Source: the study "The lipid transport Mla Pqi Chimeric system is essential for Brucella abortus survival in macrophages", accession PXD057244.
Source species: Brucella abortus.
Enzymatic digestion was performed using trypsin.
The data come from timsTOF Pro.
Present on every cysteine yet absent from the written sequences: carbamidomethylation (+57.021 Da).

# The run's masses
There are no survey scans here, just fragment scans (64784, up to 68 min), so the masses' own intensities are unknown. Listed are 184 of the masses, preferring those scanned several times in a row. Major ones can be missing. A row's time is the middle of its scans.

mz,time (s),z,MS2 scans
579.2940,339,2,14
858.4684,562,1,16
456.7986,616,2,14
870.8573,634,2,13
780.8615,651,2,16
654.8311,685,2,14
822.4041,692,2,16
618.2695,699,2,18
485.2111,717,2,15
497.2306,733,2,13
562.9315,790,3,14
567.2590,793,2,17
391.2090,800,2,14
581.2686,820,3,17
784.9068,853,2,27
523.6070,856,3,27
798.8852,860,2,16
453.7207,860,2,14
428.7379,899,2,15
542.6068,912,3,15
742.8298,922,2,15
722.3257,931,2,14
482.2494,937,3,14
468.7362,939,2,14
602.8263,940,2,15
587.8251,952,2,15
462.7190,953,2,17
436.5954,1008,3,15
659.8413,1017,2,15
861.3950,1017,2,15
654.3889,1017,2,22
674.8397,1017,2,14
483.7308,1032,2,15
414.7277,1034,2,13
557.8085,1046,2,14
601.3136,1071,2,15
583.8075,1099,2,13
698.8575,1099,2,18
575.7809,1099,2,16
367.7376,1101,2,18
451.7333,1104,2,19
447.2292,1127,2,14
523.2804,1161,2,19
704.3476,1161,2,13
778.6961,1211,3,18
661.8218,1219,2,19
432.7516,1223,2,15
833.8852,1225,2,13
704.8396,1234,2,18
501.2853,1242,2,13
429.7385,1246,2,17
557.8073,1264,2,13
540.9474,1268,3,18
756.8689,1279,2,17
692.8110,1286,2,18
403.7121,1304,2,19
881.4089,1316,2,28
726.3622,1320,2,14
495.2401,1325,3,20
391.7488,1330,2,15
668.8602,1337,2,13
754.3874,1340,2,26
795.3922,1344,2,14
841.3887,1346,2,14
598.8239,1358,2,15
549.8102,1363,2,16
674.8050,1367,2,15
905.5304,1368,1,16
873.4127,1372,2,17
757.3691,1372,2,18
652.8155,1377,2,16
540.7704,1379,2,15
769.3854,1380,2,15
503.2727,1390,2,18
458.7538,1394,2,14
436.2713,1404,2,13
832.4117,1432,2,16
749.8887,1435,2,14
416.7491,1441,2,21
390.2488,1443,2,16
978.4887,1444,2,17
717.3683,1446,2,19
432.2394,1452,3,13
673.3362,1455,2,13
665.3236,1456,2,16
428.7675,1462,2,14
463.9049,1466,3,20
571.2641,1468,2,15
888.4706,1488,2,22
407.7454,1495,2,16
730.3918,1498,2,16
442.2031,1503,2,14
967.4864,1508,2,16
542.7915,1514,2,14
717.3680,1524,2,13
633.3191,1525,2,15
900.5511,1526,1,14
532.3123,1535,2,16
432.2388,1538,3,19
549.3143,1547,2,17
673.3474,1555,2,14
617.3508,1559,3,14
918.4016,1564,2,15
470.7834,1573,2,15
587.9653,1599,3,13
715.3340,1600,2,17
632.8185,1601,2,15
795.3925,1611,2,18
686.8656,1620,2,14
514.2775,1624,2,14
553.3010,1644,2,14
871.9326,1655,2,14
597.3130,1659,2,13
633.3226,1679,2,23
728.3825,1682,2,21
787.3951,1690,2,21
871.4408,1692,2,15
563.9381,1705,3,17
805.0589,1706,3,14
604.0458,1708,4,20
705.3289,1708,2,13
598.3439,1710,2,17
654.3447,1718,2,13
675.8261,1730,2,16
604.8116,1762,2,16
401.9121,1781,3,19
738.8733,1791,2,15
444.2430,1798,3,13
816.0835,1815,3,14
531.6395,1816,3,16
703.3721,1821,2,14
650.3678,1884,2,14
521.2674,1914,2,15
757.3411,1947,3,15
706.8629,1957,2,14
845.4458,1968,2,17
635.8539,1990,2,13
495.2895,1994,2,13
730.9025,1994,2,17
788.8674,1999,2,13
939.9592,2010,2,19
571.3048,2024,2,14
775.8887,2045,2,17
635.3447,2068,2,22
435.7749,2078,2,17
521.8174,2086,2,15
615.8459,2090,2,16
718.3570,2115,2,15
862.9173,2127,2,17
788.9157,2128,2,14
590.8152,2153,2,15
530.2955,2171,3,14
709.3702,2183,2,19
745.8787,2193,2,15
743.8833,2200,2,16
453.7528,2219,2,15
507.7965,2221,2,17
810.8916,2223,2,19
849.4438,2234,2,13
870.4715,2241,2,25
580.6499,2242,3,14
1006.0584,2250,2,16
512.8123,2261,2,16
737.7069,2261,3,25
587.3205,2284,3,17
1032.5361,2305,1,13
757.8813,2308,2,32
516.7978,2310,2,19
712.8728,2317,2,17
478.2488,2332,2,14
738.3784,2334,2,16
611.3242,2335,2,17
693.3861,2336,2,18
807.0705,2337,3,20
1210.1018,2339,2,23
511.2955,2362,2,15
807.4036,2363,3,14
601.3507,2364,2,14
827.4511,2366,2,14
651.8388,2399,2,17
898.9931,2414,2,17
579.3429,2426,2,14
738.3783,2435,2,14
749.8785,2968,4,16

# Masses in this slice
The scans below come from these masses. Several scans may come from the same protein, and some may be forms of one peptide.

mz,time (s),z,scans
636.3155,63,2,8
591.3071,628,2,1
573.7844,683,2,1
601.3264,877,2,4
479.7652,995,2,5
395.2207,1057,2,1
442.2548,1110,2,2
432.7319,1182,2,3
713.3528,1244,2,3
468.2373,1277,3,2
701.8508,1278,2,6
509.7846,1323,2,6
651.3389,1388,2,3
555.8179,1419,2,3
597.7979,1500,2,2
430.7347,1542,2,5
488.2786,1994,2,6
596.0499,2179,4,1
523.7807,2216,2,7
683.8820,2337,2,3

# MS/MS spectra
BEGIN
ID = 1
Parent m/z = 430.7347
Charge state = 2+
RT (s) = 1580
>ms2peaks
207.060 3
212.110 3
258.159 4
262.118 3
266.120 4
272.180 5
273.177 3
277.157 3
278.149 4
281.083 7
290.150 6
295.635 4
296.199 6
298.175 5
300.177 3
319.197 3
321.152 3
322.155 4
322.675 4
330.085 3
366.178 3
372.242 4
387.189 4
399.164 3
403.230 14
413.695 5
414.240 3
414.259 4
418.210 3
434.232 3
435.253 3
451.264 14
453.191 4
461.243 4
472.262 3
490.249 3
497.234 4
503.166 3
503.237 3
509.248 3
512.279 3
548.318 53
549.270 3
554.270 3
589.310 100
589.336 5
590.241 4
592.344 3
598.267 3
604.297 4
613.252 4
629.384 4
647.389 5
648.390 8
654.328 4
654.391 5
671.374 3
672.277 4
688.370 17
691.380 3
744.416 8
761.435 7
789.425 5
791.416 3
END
Explained peaks: y2 = 290.150 | y3 = 403.230 | y4 = 589.310 | y5 = 688.370 | y6 = 789.425
Putative peptide: ATVWLDR
Probability: 0.99
Lower-ranked matches: none in contention
From: ABC transporter, ATP-binding protein (BruAb1_1738, Q57BC8)

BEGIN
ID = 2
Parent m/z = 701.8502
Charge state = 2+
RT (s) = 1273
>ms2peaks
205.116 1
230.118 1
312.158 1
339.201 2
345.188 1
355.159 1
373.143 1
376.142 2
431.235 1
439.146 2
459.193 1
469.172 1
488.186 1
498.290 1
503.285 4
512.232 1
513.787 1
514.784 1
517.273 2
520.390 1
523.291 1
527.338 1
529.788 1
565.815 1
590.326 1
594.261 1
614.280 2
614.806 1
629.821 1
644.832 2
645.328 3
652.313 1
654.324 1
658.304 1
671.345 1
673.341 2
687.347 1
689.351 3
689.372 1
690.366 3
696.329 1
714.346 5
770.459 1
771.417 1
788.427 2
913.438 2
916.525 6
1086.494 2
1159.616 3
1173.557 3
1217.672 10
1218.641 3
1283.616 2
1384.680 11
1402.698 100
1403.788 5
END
Explained peaks: y5 = 503.285 | y6 = 689.372 | y6++ = 345.188 | y7 = 788.427 | y8 = 916.525 | y10 = 1159.616 | y11++ = 644.832 | y12++ = 673.341 | b7 = 714.346 | b10 = 1086.494 | y6-H2O = 671.345 | y7-NH3 = 771.417 | y9-H2O++ = 513.787 | b5-H2O = 469.172 | b7-H2O = 696.329 | prec = 1402.698
Putative peptide: GGEDQKVWGEGIK
Probability: 0.99
Lower-ranked matches: none in contention
From: Iron compound ABC transporter, periplasmic iron compound-binding protein, hypothetical (BruAb2_0530, Q578I6)

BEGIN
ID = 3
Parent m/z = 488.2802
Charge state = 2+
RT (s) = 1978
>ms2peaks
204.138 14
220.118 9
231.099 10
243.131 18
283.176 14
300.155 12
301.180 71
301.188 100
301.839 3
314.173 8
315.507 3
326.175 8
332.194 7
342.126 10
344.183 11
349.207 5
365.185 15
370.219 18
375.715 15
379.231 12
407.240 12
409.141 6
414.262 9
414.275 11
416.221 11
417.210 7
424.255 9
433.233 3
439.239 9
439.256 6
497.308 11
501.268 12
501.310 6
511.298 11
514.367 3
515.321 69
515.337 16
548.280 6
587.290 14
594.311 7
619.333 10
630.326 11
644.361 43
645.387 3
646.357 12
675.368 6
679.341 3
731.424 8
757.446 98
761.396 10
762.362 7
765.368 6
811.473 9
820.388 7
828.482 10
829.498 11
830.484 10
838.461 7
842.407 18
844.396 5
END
Explained peaks: y2 = 204.138 | y3 = 301.188 | y4 = 414.275 | y5 = 515.321 | y6 = 644.361 | y7 = 757.446 | y7++ = 379.231 | y8 = 828.482 | b3 = 332.194 | b6 = 675.368 | y3-H2O = 283.176 | y5-H2O = 497.308 | y6-NH3++ = 314.173 | y7-H2O++ = 370.219 | internal ET = 231.099 | internal LET = 344.183
Putative peptide: FALETLPGK
Probability: 0.99
Lower-ranked matches: none in contention
From: ABC transporter, ATP-binding protein (BruAb1_1738, Q57BC8)

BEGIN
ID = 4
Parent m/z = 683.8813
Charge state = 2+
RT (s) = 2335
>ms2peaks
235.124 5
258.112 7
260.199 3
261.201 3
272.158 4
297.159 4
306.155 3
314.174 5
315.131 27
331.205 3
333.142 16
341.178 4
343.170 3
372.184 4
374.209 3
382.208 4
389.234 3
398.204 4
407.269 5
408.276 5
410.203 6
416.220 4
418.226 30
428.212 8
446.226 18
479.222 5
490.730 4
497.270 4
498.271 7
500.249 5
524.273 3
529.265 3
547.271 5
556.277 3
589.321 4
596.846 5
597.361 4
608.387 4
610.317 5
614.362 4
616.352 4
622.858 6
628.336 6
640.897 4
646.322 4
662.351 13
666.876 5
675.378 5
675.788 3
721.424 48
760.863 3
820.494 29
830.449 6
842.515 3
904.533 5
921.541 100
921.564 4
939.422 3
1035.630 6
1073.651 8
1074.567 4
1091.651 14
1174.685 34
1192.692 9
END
Explained peaks: y2 = 260.199 | y3 = 407.269 | y6 = 721.424 | y7 = 820.494 | y8 = 921.541 | y10 = 1091.651 | y11 = 1192.692 | y11++ = 596.846 | b4 = 333.142 | b5 = 446.226 | b6 = 547.271 | y10-H2O = 1073.651 | y11-H2O = 1174.685 | b3-H2O = 258.112 | b4-H2O = 315.131 | b5-H2O = 428.212 | b6-H2O = 529.265 | b7-H2O = 628.336 | prec-NH3++ = 675.378
Putative peptide: SSTGITVNTVFLK
Probability: 0.99
Lower-ranked matches: none in contention
From: Iron compound ABC transporter, periplasmic iron compound-binding protein, hypothetical (BruAb2_0530, Q578I6)

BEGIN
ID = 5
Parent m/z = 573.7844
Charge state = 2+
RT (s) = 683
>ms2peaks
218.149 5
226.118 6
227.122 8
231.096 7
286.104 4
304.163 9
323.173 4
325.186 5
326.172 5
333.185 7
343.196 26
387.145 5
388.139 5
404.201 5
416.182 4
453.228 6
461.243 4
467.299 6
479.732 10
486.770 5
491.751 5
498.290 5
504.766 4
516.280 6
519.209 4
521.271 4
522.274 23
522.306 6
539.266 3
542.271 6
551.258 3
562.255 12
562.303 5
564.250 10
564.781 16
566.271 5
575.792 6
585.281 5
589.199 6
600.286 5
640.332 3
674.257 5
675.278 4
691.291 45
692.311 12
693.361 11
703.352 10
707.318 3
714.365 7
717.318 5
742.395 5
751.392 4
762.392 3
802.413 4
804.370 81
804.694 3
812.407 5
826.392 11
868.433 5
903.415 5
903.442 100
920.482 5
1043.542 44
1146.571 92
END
Explained peaks: y2 = 304.163 | y4 = 562.255 | y5 = 691.291 | y6 = 804.370 | y7 = 903.442 | y8++ = 516.280 | b3 = 343.196 | b6 = 714.365 | y3-NH3 = 416.182 | y5-NH3 = 674.257 | b2-H2O = 226.118 | b3-H2O = 325.186 | b3-NH3 = 326.172 | b7-NH3 = 826.392 | prec-H2O++ = 564.781 | prec = 1146.571
Putative peptide: DKVLEEEER
Probability: 0.99
Lower-ranked matches: none in contention
From: ABC transporter, ATP-binding protein (BruAb1_1738, Q57BC8)

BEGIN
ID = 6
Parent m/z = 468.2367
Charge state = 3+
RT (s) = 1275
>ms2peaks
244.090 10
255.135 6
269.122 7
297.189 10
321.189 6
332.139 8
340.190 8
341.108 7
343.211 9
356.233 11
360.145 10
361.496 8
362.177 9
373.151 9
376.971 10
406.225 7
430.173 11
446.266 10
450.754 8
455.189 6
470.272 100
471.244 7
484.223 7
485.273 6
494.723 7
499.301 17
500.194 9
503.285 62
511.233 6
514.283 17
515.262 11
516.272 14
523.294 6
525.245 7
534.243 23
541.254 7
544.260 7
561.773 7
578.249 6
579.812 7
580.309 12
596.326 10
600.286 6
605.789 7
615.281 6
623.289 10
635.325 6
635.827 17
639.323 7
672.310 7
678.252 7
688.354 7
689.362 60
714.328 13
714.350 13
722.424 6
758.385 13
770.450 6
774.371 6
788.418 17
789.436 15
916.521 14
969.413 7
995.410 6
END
Same neutral mass as scan 2, at another charge and at about the same time. Shared peaks include that scan's b7, y5, y6, y7 and y8.
Explained peaks: y4 = 446.266 | y5 = 503.285 | y6 = 689.362 | y7 = 788.418 | y8 = 916.521 | y10++ = 580.309 | b3 = 244.090 | b6 = 615.281 | b7 = 714.350 | y5-H2O = 485.273 | y9-NH3++ = 514.283 | y11-H2O++ = 635.827 | b4-H2O = 341.108 | internal WGE = 373.151 | internal WGEG = 430.173
Putative peptide: GGEDQKVWGEGIK
Probability: 0.99
Lower-ranked matches: none in contention
From: Iron compound ABC transporter, periplasmic iron compound-binding protein, hypothetical (BruAb2_0530, Q578I6)

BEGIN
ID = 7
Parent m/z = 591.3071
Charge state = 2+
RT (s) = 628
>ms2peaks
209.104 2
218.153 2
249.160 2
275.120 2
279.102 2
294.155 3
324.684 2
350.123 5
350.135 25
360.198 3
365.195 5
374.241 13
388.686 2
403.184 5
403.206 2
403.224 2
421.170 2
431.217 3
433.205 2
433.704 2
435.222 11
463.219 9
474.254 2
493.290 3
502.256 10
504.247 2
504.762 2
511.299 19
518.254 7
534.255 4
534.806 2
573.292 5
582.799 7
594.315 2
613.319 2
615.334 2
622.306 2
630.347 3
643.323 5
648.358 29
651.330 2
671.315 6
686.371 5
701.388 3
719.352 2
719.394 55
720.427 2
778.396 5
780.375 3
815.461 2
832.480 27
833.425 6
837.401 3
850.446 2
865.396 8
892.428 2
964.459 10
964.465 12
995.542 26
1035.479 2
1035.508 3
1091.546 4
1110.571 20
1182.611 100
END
Explained peaks: y2 = 218.153 | y4 = 374.241 | y5 = 511.299 | y6 = 648.358 | y6++ = 324.684 | y7 = 719.394 | y7++ = 360.198 | y8 = 832.480 | y9 = 995.542 | y10 = 1110.571 | b3 = 350.135 | b4 = 463.219 | b5 = 534.255 | b6 = 671.315 | b8 = 865.396 | b8++ = 433.205 | b9 = 964.465 | b10 = 1035.508 | b10++ = 518.254 | a4 = 435.222 | a6 = 643.323 | a8 = 837.401 | prec-NH3++ = 582.799 | internal AH = 209.104 | internal HGV = 294.155 | internal HGVA = 365.195 | internal AHHG = 403.184 | internal HHGV = 431.217 | b8++ 13C = 433.704
Putative peptide: ADYIAHHGVAK
Probability: 0.99
Lower-ranked matches: none in contention
From: Iron compound ABC transporter, periplasmic iron compound-binding protein, hypothetical (BruAb2_0530, Q578I6)

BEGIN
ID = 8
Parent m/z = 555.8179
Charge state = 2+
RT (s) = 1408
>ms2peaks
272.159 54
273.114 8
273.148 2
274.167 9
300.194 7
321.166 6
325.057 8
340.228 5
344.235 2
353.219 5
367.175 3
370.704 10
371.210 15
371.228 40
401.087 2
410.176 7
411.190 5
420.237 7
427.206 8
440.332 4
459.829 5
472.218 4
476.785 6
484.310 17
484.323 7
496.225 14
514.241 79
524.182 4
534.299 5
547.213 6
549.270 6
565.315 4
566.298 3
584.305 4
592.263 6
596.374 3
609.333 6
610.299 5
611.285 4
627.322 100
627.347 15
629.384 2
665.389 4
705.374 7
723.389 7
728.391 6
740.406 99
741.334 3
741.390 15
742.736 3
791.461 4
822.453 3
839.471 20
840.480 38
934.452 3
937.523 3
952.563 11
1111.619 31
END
Explained peaks: y3 = 427.206 | y4 = 514.241 | y5 = 627.322 | y6 = 740.406 | y6++ = 370.704 | y7 = 839.471 | y7++ = 420.237 | y8 = 952.563 | y8++ = 476.785 | b3 = 272.159 | b4 = 371.228 | b5 = 484.310 | y2-NH3 = 273.114 | y3-NH3 = 410.176 | y4-H2O = 496.225 | y5-NH3 = 610.299 | y6-NH3 = 723.389 | y7-NH3 = 822.453 | b4-H2O = 353.219
Putative peptide: SAIVLISHDR
Probability: 0.99
Lower-ranked matches: none in contention
From: ABC transporter, ATP-binding protein (BruAb1_1738, Q57BC8)

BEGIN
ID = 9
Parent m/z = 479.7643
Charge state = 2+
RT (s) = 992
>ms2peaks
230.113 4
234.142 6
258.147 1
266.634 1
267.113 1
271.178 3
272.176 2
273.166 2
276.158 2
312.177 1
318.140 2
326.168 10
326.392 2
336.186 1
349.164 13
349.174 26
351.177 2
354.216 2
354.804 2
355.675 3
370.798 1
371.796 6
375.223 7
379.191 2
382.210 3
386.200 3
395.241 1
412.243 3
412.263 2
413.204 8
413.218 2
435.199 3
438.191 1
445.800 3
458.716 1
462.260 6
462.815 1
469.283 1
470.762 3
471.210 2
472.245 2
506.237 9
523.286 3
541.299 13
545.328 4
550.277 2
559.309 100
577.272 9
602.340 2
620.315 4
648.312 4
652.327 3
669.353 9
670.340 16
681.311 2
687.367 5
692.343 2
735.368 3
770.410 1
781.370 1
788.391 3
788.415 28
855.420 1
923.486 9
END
Explained peaks: y2 = 234.142 | y3 = 349.174 | y4 = 462.260 | y5 = 559.309 | y6 = 687.367 | y7 = 788.415 | y5-H2O = 541.299 | y6-H2O = 669.353 | y6-NH3 = 670.340 | y7-H2O = 770.410 | y7-NH3++ = 386.200 | b4-H2O = 382.210 | prec-H2O++ = 470.762 | internal TQ = 230.113 | internal PIDS = 413.204
Putative peptide: GLTQPIDSK
Probability: 0.99
Lower-ranked matches: none in contention
From: Iron compound ABC transporter, periplasmic iron compound-binding protein, hypothetical (BruAb2_0530, Q578I6)
Probable second peptide in the scan: RYDAAADEAVVEK [z=3] - y3 = 375.223 | b3 = 435.199 | b4 = 506.237 | y5 = 545.328 | b5 = 577.272 | b6 = 648.312

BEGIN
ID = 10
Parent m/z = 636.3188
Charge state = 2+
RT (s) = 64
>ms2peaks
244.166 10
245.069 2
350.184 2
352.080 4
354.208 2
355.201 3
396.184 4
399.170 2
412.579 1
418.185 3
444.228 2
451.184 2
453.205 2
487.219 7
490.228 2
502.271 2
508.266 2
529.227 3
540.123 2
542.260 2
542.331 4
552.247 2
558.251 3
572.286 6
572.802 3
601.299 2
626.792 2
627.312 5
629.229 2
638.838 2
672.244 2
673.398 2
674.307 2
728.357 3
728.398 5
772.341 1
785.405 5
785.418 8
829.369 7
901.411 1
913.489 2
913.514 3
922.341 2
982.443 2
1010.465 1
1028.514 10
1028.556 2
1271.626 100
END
Explained peaks: y2 = 244.166 | y5 = 542.331 | y7 = 728.398 | y8 = 785.418 | y9 = 913.514 | y10 = 1028.556 | y11++ = 572.286 | b5 = 487.219 | b9 = 829.369 | y3-NH3 = 355.201 | b11-H2O = 1010.465 | prec-H2O++ = 627.312 | prec = 1271.626
Putative peptide: AGDDKGGEVAQPK
Probability: 0.99
Lower-ranked matches: none in contention
From: ABC transporter, ATP-binding protein (BruAb1_1738, Q57BC8)

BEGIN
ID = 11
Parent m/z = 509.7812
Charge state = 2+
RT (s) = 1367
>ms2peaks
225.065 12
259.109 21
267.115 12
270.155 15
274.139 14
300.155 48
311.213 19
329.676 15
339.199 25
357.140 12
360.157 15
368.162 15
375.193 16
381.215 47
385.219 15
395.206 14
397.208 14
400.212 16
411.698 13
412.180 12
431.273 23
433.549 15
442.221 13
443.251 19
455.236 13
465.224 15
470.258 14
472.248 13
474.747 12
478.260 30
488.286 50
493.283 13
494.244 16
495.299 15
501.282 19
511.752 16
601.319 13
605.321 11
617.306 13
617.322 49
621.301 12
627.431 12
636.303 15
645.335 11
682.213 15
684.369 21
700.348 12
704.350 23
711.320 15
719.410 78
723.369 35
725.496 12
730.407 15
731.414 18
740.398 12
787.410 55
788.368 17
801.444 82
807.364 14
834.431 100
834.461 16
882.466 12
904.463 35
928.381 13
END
Explained peaks: y3 = 381.215 | y6 = 719.410 | y7 = 834.431 | b3 = 300.155 | b4 = 397.208 | y5-NH3 = 605.321 | internal ADPQ = 412.180
Putative peptide: LADPQLYAK
Probability: 0.95
Lower-ranked matches: none in contention
From: ABC transporter, ATP-binding protein (BruAb1_1738, Q57BC8)

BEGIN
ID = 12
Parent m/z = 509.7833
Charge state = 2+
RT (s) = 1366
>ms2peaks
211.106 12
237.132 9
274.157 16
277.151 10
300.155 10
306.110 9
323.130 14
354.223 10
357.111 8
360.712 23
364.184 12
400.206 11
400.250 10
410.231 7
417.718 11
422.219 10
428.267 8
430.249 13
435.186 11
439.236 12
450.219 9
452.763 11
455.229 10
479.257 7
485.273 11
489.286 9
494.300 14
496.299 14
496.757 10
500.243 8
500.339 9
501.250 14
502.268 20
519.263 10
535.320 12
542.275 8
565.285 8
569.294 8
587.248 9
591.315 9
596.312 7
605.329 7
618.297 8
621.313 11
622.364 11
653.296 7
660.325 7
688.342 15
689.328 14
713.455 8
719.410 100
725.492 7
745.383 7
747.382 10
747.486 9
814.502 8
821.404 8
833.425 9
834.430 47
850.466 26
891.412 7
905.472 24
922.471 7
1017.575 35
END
The same precursor as scan 11 and at about the same time. Shared peaks include scan 11's b3, y6 and y7.
Explained peaks: y4 = 494.300 | y5 = 622.364 | y6 = 719.410 | y7 = 834.430 | y7++ = 417.718 | y8 = 905.472 | b3 = 300.155 | y3-NH3 = 364.184 | y5-NH3 = 605.329 | b6-NH3 = 621.313 | internal PQLY = 502.268
Putative peptide: LADPQLYAK
Probability: 0.99
Lower-ranked matches: none in contention
From: ABC transporter, ATP-binding protein (BruAb1_1738, Q57BC8)

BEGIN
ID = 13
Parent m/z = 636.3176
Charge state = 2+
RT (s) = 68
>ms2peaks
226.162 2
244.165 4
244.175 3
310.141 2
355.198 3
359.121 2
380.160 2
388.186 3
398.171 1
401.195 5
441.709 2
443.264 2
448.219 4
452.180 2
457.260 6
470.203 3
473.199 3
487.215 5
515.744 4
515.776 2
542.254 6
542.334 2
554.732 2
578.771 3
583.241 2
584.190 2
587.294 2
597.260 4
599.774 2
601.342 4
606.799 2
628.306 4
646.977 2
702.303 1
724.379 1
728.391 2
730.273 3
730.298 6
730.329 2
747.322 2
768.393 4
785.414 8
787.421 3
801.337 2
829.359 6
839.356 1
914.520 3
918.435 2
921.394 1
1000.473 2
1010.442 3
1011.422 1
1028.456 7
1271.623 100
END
Same precursor as scan 10 and at about the same time. Recurring here: that scan's b5, b9, y2, y5, y7 and y8.
Explained peaks: y2 = 244.165 | y4 = 443.264 | y5 = 542.334 | y7 = 728.391 | y8 = 785.414 | y9++ = 457.260 | b4 = 359.121 | b5 = 487.215 | b8 = 730.298 | b9 = 829.359 | b11 = 1028.456 | y3-NH3 = 355.198 | y8-NH3 = 768.393 | b7-H2O = 583.241 | b10-H2O++ = 441.709 | b11-H2O = 1010.442 | b11-NH3 = 1011.422 | a8 = 702.303 | a11 = 1000.473 | prec = 1271.623
Putative peptide: AGDDKGGEVAQPK
Probability: 0.99
Lower-ranked matches: none in contention
From: ABC transporter, ATP-binding protein (BruAb1_1738, Q57BC8)

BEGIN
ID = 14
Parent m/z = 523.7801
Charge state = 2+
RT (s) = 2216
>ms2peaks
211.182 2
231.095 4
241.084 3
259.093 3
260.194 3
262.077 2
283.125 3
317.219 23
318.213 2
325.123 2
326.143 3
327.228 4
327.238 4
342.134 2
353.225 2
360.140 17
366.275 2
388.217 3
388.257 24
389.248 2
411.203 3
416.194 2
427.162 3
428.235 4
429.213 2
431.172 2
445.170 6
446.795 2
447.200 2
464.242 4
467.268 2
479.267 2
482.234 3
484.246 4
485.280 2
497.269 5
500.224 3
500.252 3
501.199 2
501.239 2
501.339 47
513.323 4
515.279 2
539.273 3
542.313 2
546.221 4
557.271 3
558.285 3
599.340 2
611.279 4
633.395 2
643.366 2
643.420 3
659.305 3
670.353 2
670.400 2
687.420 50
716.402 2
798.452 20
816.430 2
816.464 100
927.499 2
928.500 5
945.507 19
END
Explained peaks: y2 = 260.194 | y3 = 317.219 | y4 = 388.257 | y5 = 501.339 | y6 = 687.420 | y7 = 816.464 | y8 = 945.507 | b2 = 231.095 | b3 = 360.140 | b4 = 546.221 | b5 = 659.305 | y6-NH3 = 670.400 | y7-H2O = 798.452 | y8-H2O = 927.499 | b3-H2O = 342.134 | internal EE-H2O = 241.084 | internal EE = 259.093 | internal EWL-H2O = 411.203 | internal EEW-H2O = 427.162 | internal EWL = 429.213 | internal EEW = 445.170 | internal EWLA = 500.252
Putative peptide: TEEWLAGLK
Probability: 0.99
Lower-ranked matches: none in contention
From: Iron compound ABC transporter, periplasmic iron compound-binding protein, hypothetical (BruAb2_0530, Q578I6)

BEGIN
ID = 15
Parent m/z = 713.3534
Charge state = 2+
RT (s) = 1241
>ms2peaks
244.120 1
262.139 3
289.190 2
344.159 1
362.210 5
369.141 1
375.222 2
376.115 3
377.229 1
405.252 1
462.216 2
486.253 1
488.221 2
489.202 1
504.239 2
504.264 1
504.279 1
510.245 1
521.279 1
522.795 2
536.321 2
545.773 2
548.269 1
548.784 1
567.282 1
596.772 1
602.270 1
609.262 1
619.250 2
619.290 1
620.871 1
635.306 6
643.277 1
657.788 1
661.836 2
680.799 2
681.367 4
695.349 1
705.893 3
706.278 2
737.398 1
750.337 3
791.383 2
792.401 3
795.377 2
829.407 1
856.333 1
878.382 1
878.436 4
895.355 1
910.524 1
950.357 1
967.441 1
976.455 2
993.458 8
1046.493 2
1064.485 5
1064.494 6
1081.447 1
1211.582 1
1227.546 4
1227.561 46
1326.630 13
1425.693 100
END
Explained peaks: y2 = 262.139 | y3 = 375.222 | y4 = 504.264 | y5 = 635.306 | y6 = 750.337 | y7 = 878.436 | y8 = 993.458 | y9 = 1064.494 | y10 = 1227.561 | y11 = 1326.630 | b3 = 362.210 | b5 = 548.269 | b7 = 791.383 | y4-H2O = 486.253 | y8-H2O++ = 488.221 | y9-H2O = 1046.493 | prec = 1425.693 | internal DME = 376.115 | internal DMEI = 489.202
Putative peptide: VVYADKDMEIDK
Probability: 0.99
Lower-ranked matches: none in contention
From: Iron compound ABC transporter, periplasmic iron compound-binding protein, hypothetical (BruAb2_0530, Q578I6)

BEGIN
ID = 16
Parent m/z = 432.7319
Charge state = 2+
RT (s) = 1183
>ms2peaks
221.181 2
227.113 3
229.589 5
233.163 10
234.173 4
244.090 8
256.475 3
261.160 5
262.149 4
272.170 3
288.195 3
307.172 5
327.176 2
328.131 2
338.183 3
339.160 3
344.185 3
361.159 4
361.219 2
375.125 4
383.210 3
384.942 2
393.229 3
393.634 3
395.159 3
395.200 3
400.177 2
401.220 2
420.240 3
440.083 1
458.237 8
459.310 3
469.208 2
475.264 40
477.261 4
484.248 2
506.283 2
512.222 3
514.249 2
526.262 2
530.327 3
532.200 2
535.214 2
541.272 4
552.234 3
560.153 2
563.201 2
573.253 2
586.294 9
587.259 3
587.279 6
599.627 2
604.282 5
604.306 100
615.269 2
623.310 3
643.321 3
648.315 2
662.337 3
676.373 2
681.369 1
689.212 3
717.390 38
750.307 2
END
Explained peaks: y2 = 262.149 | y3 = 361.219 | y4 = 475.264 | y5 = 604.306 | y6 = 717.390 | b2 = 261.160 | y4-NH3 = 458.237 | y5-NH3 = 587.279 | b5-NH3 = 586.294 | a2 = 233.163
Putative peptide: FLENVSR
Probability: 0.99
Lower-ranked matches: none in contention
From: ABC transporter, ATP-binding protein (BruAb1_1738, Q57BC8)

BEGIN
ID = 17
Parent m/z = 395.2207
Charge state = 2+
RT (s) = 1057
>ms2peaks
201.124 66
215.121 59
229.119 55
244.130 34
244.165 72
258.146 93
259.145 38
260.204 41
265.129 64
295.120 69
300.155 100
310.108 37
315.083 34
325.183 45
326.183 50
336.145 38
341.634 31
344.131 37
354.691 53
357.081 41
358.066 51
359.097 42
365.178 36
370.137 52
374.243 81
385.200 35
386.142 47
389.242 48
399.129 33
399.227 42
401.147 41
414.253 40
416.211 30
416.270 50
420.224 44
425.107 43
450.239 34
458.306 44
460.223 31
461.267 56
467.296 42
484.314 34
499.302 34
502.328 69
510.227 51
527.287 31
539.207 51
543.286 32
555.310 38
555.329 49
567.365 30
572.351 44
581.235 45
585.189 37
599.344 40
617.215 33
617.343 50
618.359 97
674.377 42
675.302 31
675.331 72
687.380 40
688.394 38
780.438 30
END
Explained peaks: y3 = 389.242 | y4 = 502.328 | y5 = 617.343 | y6 = 688.394 | y2-H2O = 258.146 | y4-H2O = 484.314 | y5-H2O = 599.344
Putative peptide: TADLLEK
Probability: 0.90
Lower-ranked matches: none in contention
From: ABC transporter, ATP-binding protein (BruAb1_1738, Q57BC8)

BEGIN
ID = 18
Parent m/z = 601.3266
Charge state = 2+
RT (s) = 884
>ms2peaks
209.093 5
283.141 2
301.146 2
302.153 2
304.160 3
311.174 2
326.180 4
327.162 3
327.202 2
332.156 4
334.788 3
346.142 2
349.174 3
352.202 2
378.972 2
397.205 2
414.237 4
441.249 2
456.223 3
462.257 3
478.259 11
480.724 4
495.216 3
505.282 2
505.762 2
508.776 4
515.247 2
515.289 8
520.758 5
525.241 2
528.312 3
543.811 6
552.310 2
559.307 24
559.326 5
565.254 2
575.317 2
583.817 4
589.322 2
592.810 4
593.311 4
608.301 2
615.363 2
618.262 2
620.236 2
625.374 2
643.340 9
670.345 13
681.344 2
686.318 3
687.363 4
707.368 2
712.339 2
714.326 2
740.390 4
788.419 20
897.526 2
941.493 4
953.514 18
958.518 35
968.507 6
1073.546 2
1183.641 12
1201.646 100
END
Against scan 9, the neutral mass is about 243.12 Da heavier. The peaks in common include that scan's y3, y4, y5, y6 and y7.
Explained peaks: y3 = 349.174 | y4 = 462.257 | y5 = 559.307 | y6 = 687.363 | y7 = 788.419 | y9 = 958.518 | y10++ = 543.811 | b3 = 301.146 | b4 = 414.237 | b5 = 515.289 | b6 = 643.340 | b7 = 740.390 | b9 = 968.507 | y6-NH3 = 670.345 | y9-NH3 = 941.493 | b3-H2O = 283.141 | b4-NH3 = 397.205 | prec-NH3++ = 592.810 | prec = 1201.646 | prec-NH3++ 13C = 593.311
Putative peptide: DKGLTQPIDSK
Probability: 0.99
Lower-ranked matches: none in contention
From: Iron compound ABC transporter, periplasmic iron compound-binding protein, hypothetical (BruAb2_0530, Q578I6)

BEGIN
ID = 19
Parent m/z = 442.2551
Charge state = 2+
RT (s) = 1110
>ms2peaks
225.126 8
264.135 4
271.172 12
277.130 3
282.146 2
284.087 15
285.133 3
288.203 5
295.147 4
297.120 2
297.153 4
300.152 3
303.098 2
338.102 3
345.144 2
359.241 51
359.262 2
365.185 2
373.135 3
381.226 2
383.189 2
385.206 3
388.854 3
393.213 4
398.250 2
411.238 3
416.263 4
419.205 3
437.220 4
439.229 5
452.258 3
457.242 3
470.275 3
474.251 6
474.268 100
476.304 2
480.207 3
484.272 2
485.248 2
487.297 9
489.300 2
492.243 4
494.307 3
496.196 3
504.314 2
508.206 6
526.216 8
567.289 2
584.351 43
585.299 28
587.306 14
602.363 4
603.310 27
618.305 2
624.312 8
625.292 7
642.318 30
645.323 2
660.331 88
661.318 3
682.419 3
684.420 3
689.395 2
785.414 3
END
Explained peaks: y2 = 288.203 | y3 = 416.263 | y4 = 487.297 | y5 = 584.351 | b3 = 300.152 | y2-NH3 = 271.172 | y3-H2O = 398.250 | y4-NH3 = 470.275 | b3-H2O = 282.146
Putative peptide: EAVPAQLR
Probability: 0.90
Lower-ranked matches: none in contention
From: Iron compound ABC transporter, periplasmic iron compound-binding protein, hypothetical (BruAb2_0530, Q578I6)

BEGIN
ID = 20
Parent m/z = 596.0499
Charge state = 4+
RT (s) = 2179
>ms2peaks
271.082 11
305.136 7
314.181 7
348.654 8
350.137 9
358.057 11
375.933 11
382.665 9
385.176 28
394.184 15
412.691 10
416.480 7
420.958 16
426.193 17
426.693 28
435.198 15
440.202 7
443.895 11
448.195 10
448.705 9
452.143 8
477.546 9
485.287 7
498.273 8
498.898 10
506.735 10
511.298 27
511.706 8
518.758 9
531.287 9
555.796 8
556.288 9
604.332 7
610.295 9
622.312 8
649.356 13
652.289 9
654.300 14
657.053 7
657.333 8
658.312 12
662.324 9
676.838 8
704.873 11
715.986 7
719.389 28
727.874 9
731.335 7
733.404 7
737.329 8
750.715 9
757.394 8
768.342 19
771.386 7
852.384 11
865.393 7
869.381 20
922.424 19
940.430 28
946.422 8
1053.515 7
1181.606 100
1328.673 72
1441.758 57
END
Explained peaks: y5 = 511.298 | y7 = 719.389 | y9++ = 498.273 | y10++ = 555.796 | y11 = 1181.606 | y12 = 1328.673 | y13 = 1441.758 | b4 = 394.184 | b6 = 654.300 | b7 = 768.342 | b8 = 869.381 | b8++ = 435.198 | b9 = 940.430 | b10 = 1053.515 | b8-H2O++ = 426.193 | b9-H2O = 922.424 | internal ADY = 350.137
Putative peptide: AGQHPYNTALFADYIAHHGVAK
Probability: 0.99
Lower-ranked matches: none in contention
From: Iron compound ABC transporter, periplasmic iron compound-binding protein, hypothetical (BruAb2_0530, Q578I6)

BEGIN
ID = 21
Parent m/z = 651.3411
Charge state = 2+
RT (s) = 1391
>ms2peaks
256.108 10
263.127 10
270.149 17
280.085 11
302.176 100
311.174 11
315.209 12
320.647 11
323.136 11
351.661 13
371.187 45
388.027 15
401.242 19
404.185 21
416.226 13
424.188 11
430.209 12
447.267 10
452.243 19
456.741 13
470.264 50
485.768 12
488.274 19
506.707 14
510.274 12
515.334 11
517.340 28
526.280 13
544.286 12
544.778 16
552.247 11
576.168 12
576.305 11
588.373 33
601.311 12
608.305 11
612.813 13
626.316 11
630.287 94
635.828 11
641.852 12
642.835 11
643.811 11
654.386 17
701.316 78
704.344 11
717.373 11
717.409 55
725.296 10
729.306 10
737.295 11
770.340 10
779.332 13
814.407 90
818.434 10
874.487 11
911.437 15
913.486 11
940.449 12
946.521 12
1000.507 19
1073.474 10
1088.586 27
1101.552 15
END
Explained peaks: y4 = 404.185 | y6 = 630.287 | y7 = 701.316 | y8 = 814.407 | y9 = 913.486 | y10 = 1000.507 | y11 = 1101.552 | b3 = 302.176 | b5 = 488.274 | b4-H2O = 371.187 | b5-H2O = 470.264 | b7-H2O = 654.386 | prec-NH3++ = 642.835 | internal TSVI = 401.242
Putative peptide: TVTSVIAPEGDGR
Probability: 0.99
Lower-ranked matches: none in contention
From: ABC transporter, ATP-binding protein (BruAb1_1738, Q57BC8)

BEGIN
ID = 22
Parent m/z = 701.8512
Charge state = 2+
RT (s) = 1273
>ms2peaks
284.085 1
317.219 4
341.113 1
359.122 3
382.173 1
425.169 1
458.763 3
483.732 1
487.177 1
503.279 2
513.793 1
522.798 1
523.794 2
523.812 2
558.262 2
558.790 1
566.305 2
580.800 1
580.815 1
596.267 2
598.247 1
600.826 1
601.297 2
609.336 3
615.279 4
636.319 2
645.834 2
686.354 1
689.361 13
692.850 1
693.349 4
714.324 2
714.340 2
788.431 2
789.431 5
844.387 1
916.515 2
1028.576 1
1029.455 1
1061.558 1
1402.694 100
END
The same neutral mass as scan 6, in a different charge state and at about the same time. The peaks in common include scan 6's b6, b7, y5, y6, y7 and y8.
Explained peaks: y3 = 317.219 | y5 = 503.279 | y6 = 689.361 | y7 = 788.431 | y8 = 916.515 | y8++ = 458.763 | y9++ = 522.798 | b4 = 359.122 | b5 = 487.177 | b6 = 615.279 | b7 = 714.340 | y9-H2O++ = 513.793 | y11-NH3++ = 636.319 | b4-H2O = 341.113 | b6-NH3 = 598.247 | prec-H2O++ = 692.850 | prec-NH3++ = 693.349 | prec = 1402.694
Putative peptide: GGEDQKVWGEGIK
Probability: 0.99
Lower-ranked matches: none in contention
From: Iron compound ABC transporter, periplasmic iron compound-binding protein, hypothetical (BruAb2_0530, Q578I6)

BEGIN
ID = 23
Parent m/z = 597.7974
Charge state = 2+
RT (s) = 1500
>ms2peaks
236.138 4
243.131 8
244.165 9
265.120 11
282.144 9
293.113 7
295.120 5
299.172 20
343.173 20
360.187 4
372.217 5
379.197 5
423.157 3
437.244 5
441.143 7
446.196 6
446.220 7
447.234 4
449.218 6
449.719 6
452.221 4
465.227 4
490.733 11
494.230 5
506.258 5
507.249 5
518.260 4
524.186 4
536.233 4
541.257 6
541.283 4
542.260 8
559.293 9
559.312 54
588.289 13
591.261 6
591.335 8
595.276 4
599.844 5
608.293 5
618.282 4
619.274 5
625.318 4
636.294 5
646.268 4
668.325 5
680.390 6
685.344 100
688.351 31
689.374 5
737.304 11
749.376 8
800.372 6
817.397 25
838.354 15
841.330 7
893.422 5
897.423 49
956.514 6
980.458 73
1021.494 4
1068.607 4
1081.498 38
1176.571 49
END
Explained peaks: y2 = 244.165 | y4 = 446.220 | y5 = 559.312 | y6 = 688.351 | y7 = 817.397 | y8 = 980.458 | y8++ = 490.733 | y9 = 1081.498 | y9++ = 541.257 | b4 = 507.249 | b5 = 636.294 | b6 = 749.376 | y7-NH3 = 800.372 | b3-H2O = 360.187 | b5-H2O = 618.282 | a5 = 608.293
Putative peptide: ITYEELSDPK
Probability: 0.99
Lower-ranked matches: none in contention
From: Iron compound ABC transporter, periplasmic iron compound-binding protein, hypothetical (BruAb2_0530, Q578I6)

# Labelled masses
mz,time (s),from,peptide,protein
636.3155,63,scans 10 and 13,AGDDKGGEVAQPK,"ABC transporter, ATP-binding protein (Q57BC8)"
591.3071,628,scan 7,ADYIAHHGVAK,"Iron compound ABC transporter, periplasmic iron compound-binding protein, hypothetical (Q578I6)"
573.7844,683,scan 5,DKVLEEEER,"ABC transporter, ATP-binding protein (Q57BC8)"
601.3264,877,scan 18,DKGLTQPIDSK,"Iron compound ABC transporter, periplasmic iron compound-binding protein, hypothetical (Q578I6)"
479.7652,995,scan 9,GLTQPIDSK,"Iron compound ABC transporter, periplasmic iron compound-binding protein, hypothetical (Q578I6)"
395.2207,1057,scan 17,TADLLEK,"ABC transporter, ATP-binding protein (Q57BC8)"
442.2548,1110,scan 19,EAVPAQLR,"Iron compound ABC transporter, periplasmic iron compound-binding protein, hypothetical (Q578I6)"
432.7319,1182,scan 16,FLENVSR,"ABC transporter, ATP-binding protein (Q57BC8)"
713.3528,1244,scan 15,VVYADKDMEIDK,"Iron compound ABC transporter, periplasmic iron compound-binding protein, hypothetical (Q578I6)"
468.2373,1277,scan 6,GGEDQKVWGEGIK,"Iron compound ABC transporter, periplasmic iron compound-binding protein, hypothetical (Q578I6)"
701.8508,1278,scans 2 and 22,GGEDQKVWGEGIK,"Iron compound ABC transporter, periplasmic iron compound-binding protein, hypothetical (Q578I6)"
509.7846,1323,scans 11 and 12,LADPQLYAK,"ABC transporter, ATP-binding protein (Q57BC8)"
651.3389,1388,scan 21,TVTSVIAPEGDGR,"ABC transporter, ATP-binding protein (Q57BC8)"
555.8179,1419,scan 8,SAIVLISHDR,"ABC transporter, ATP-binding protein (Q57BC8)"
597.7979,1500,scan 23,ITYEELSDPK,"Iron compound ABC transporter, periplasmic iron compound-binding protein, hypothetical (Q578I6)"
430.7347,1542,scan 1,ATVWLDR,"ABC transporter, ATP-binding protein (Q57BC8)"
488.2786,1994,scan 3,FALETLPGK,"ABC transporter, ATP-binding protein (Q57BC8)"
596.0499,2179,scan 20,AGQHPYNTALFADYIAHHGVAK,"Iron compound ABC transporter, periplasmic iron compound-binding protein, hypothetical (Q578I6)"
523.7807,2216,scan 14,TEEWLAGLK,"Iron compound ABC transporter, periplasmic iron compound-binding protein, hypothetical (Q578I6)"
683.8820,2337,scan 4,SSTGITVNTVFLK,"Iron compound ABC transporter, periplasmic iron compound-binding protein, hypothetical (Q578I6)"

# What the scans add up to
- Scans 1, 3, 5, 8, 10, 11, 12, 13, 16, 17 and 21: 9 peptides of ABC transporter, ATP-binding protein (BruAb1_1738, Q57BC8). These scans cover residues 167-176, 178-191, 209-217, 467-479, 511-523, 536-544, 559-567 and 575-581 of its 605 residues.
- Scans 2, 4, 6, 7, 9, 14, 15, 18, 19, 20, 22 and 23: 10 peptides of Iron compound ABC transporter, periplasmic iron compound-binding protein, hypothetical (BruAb2_0530, Q578I6). These scans cover residues 46-58, 90-100, 104-111, 126-147, 156-186 and 227-239 of its 339 residues.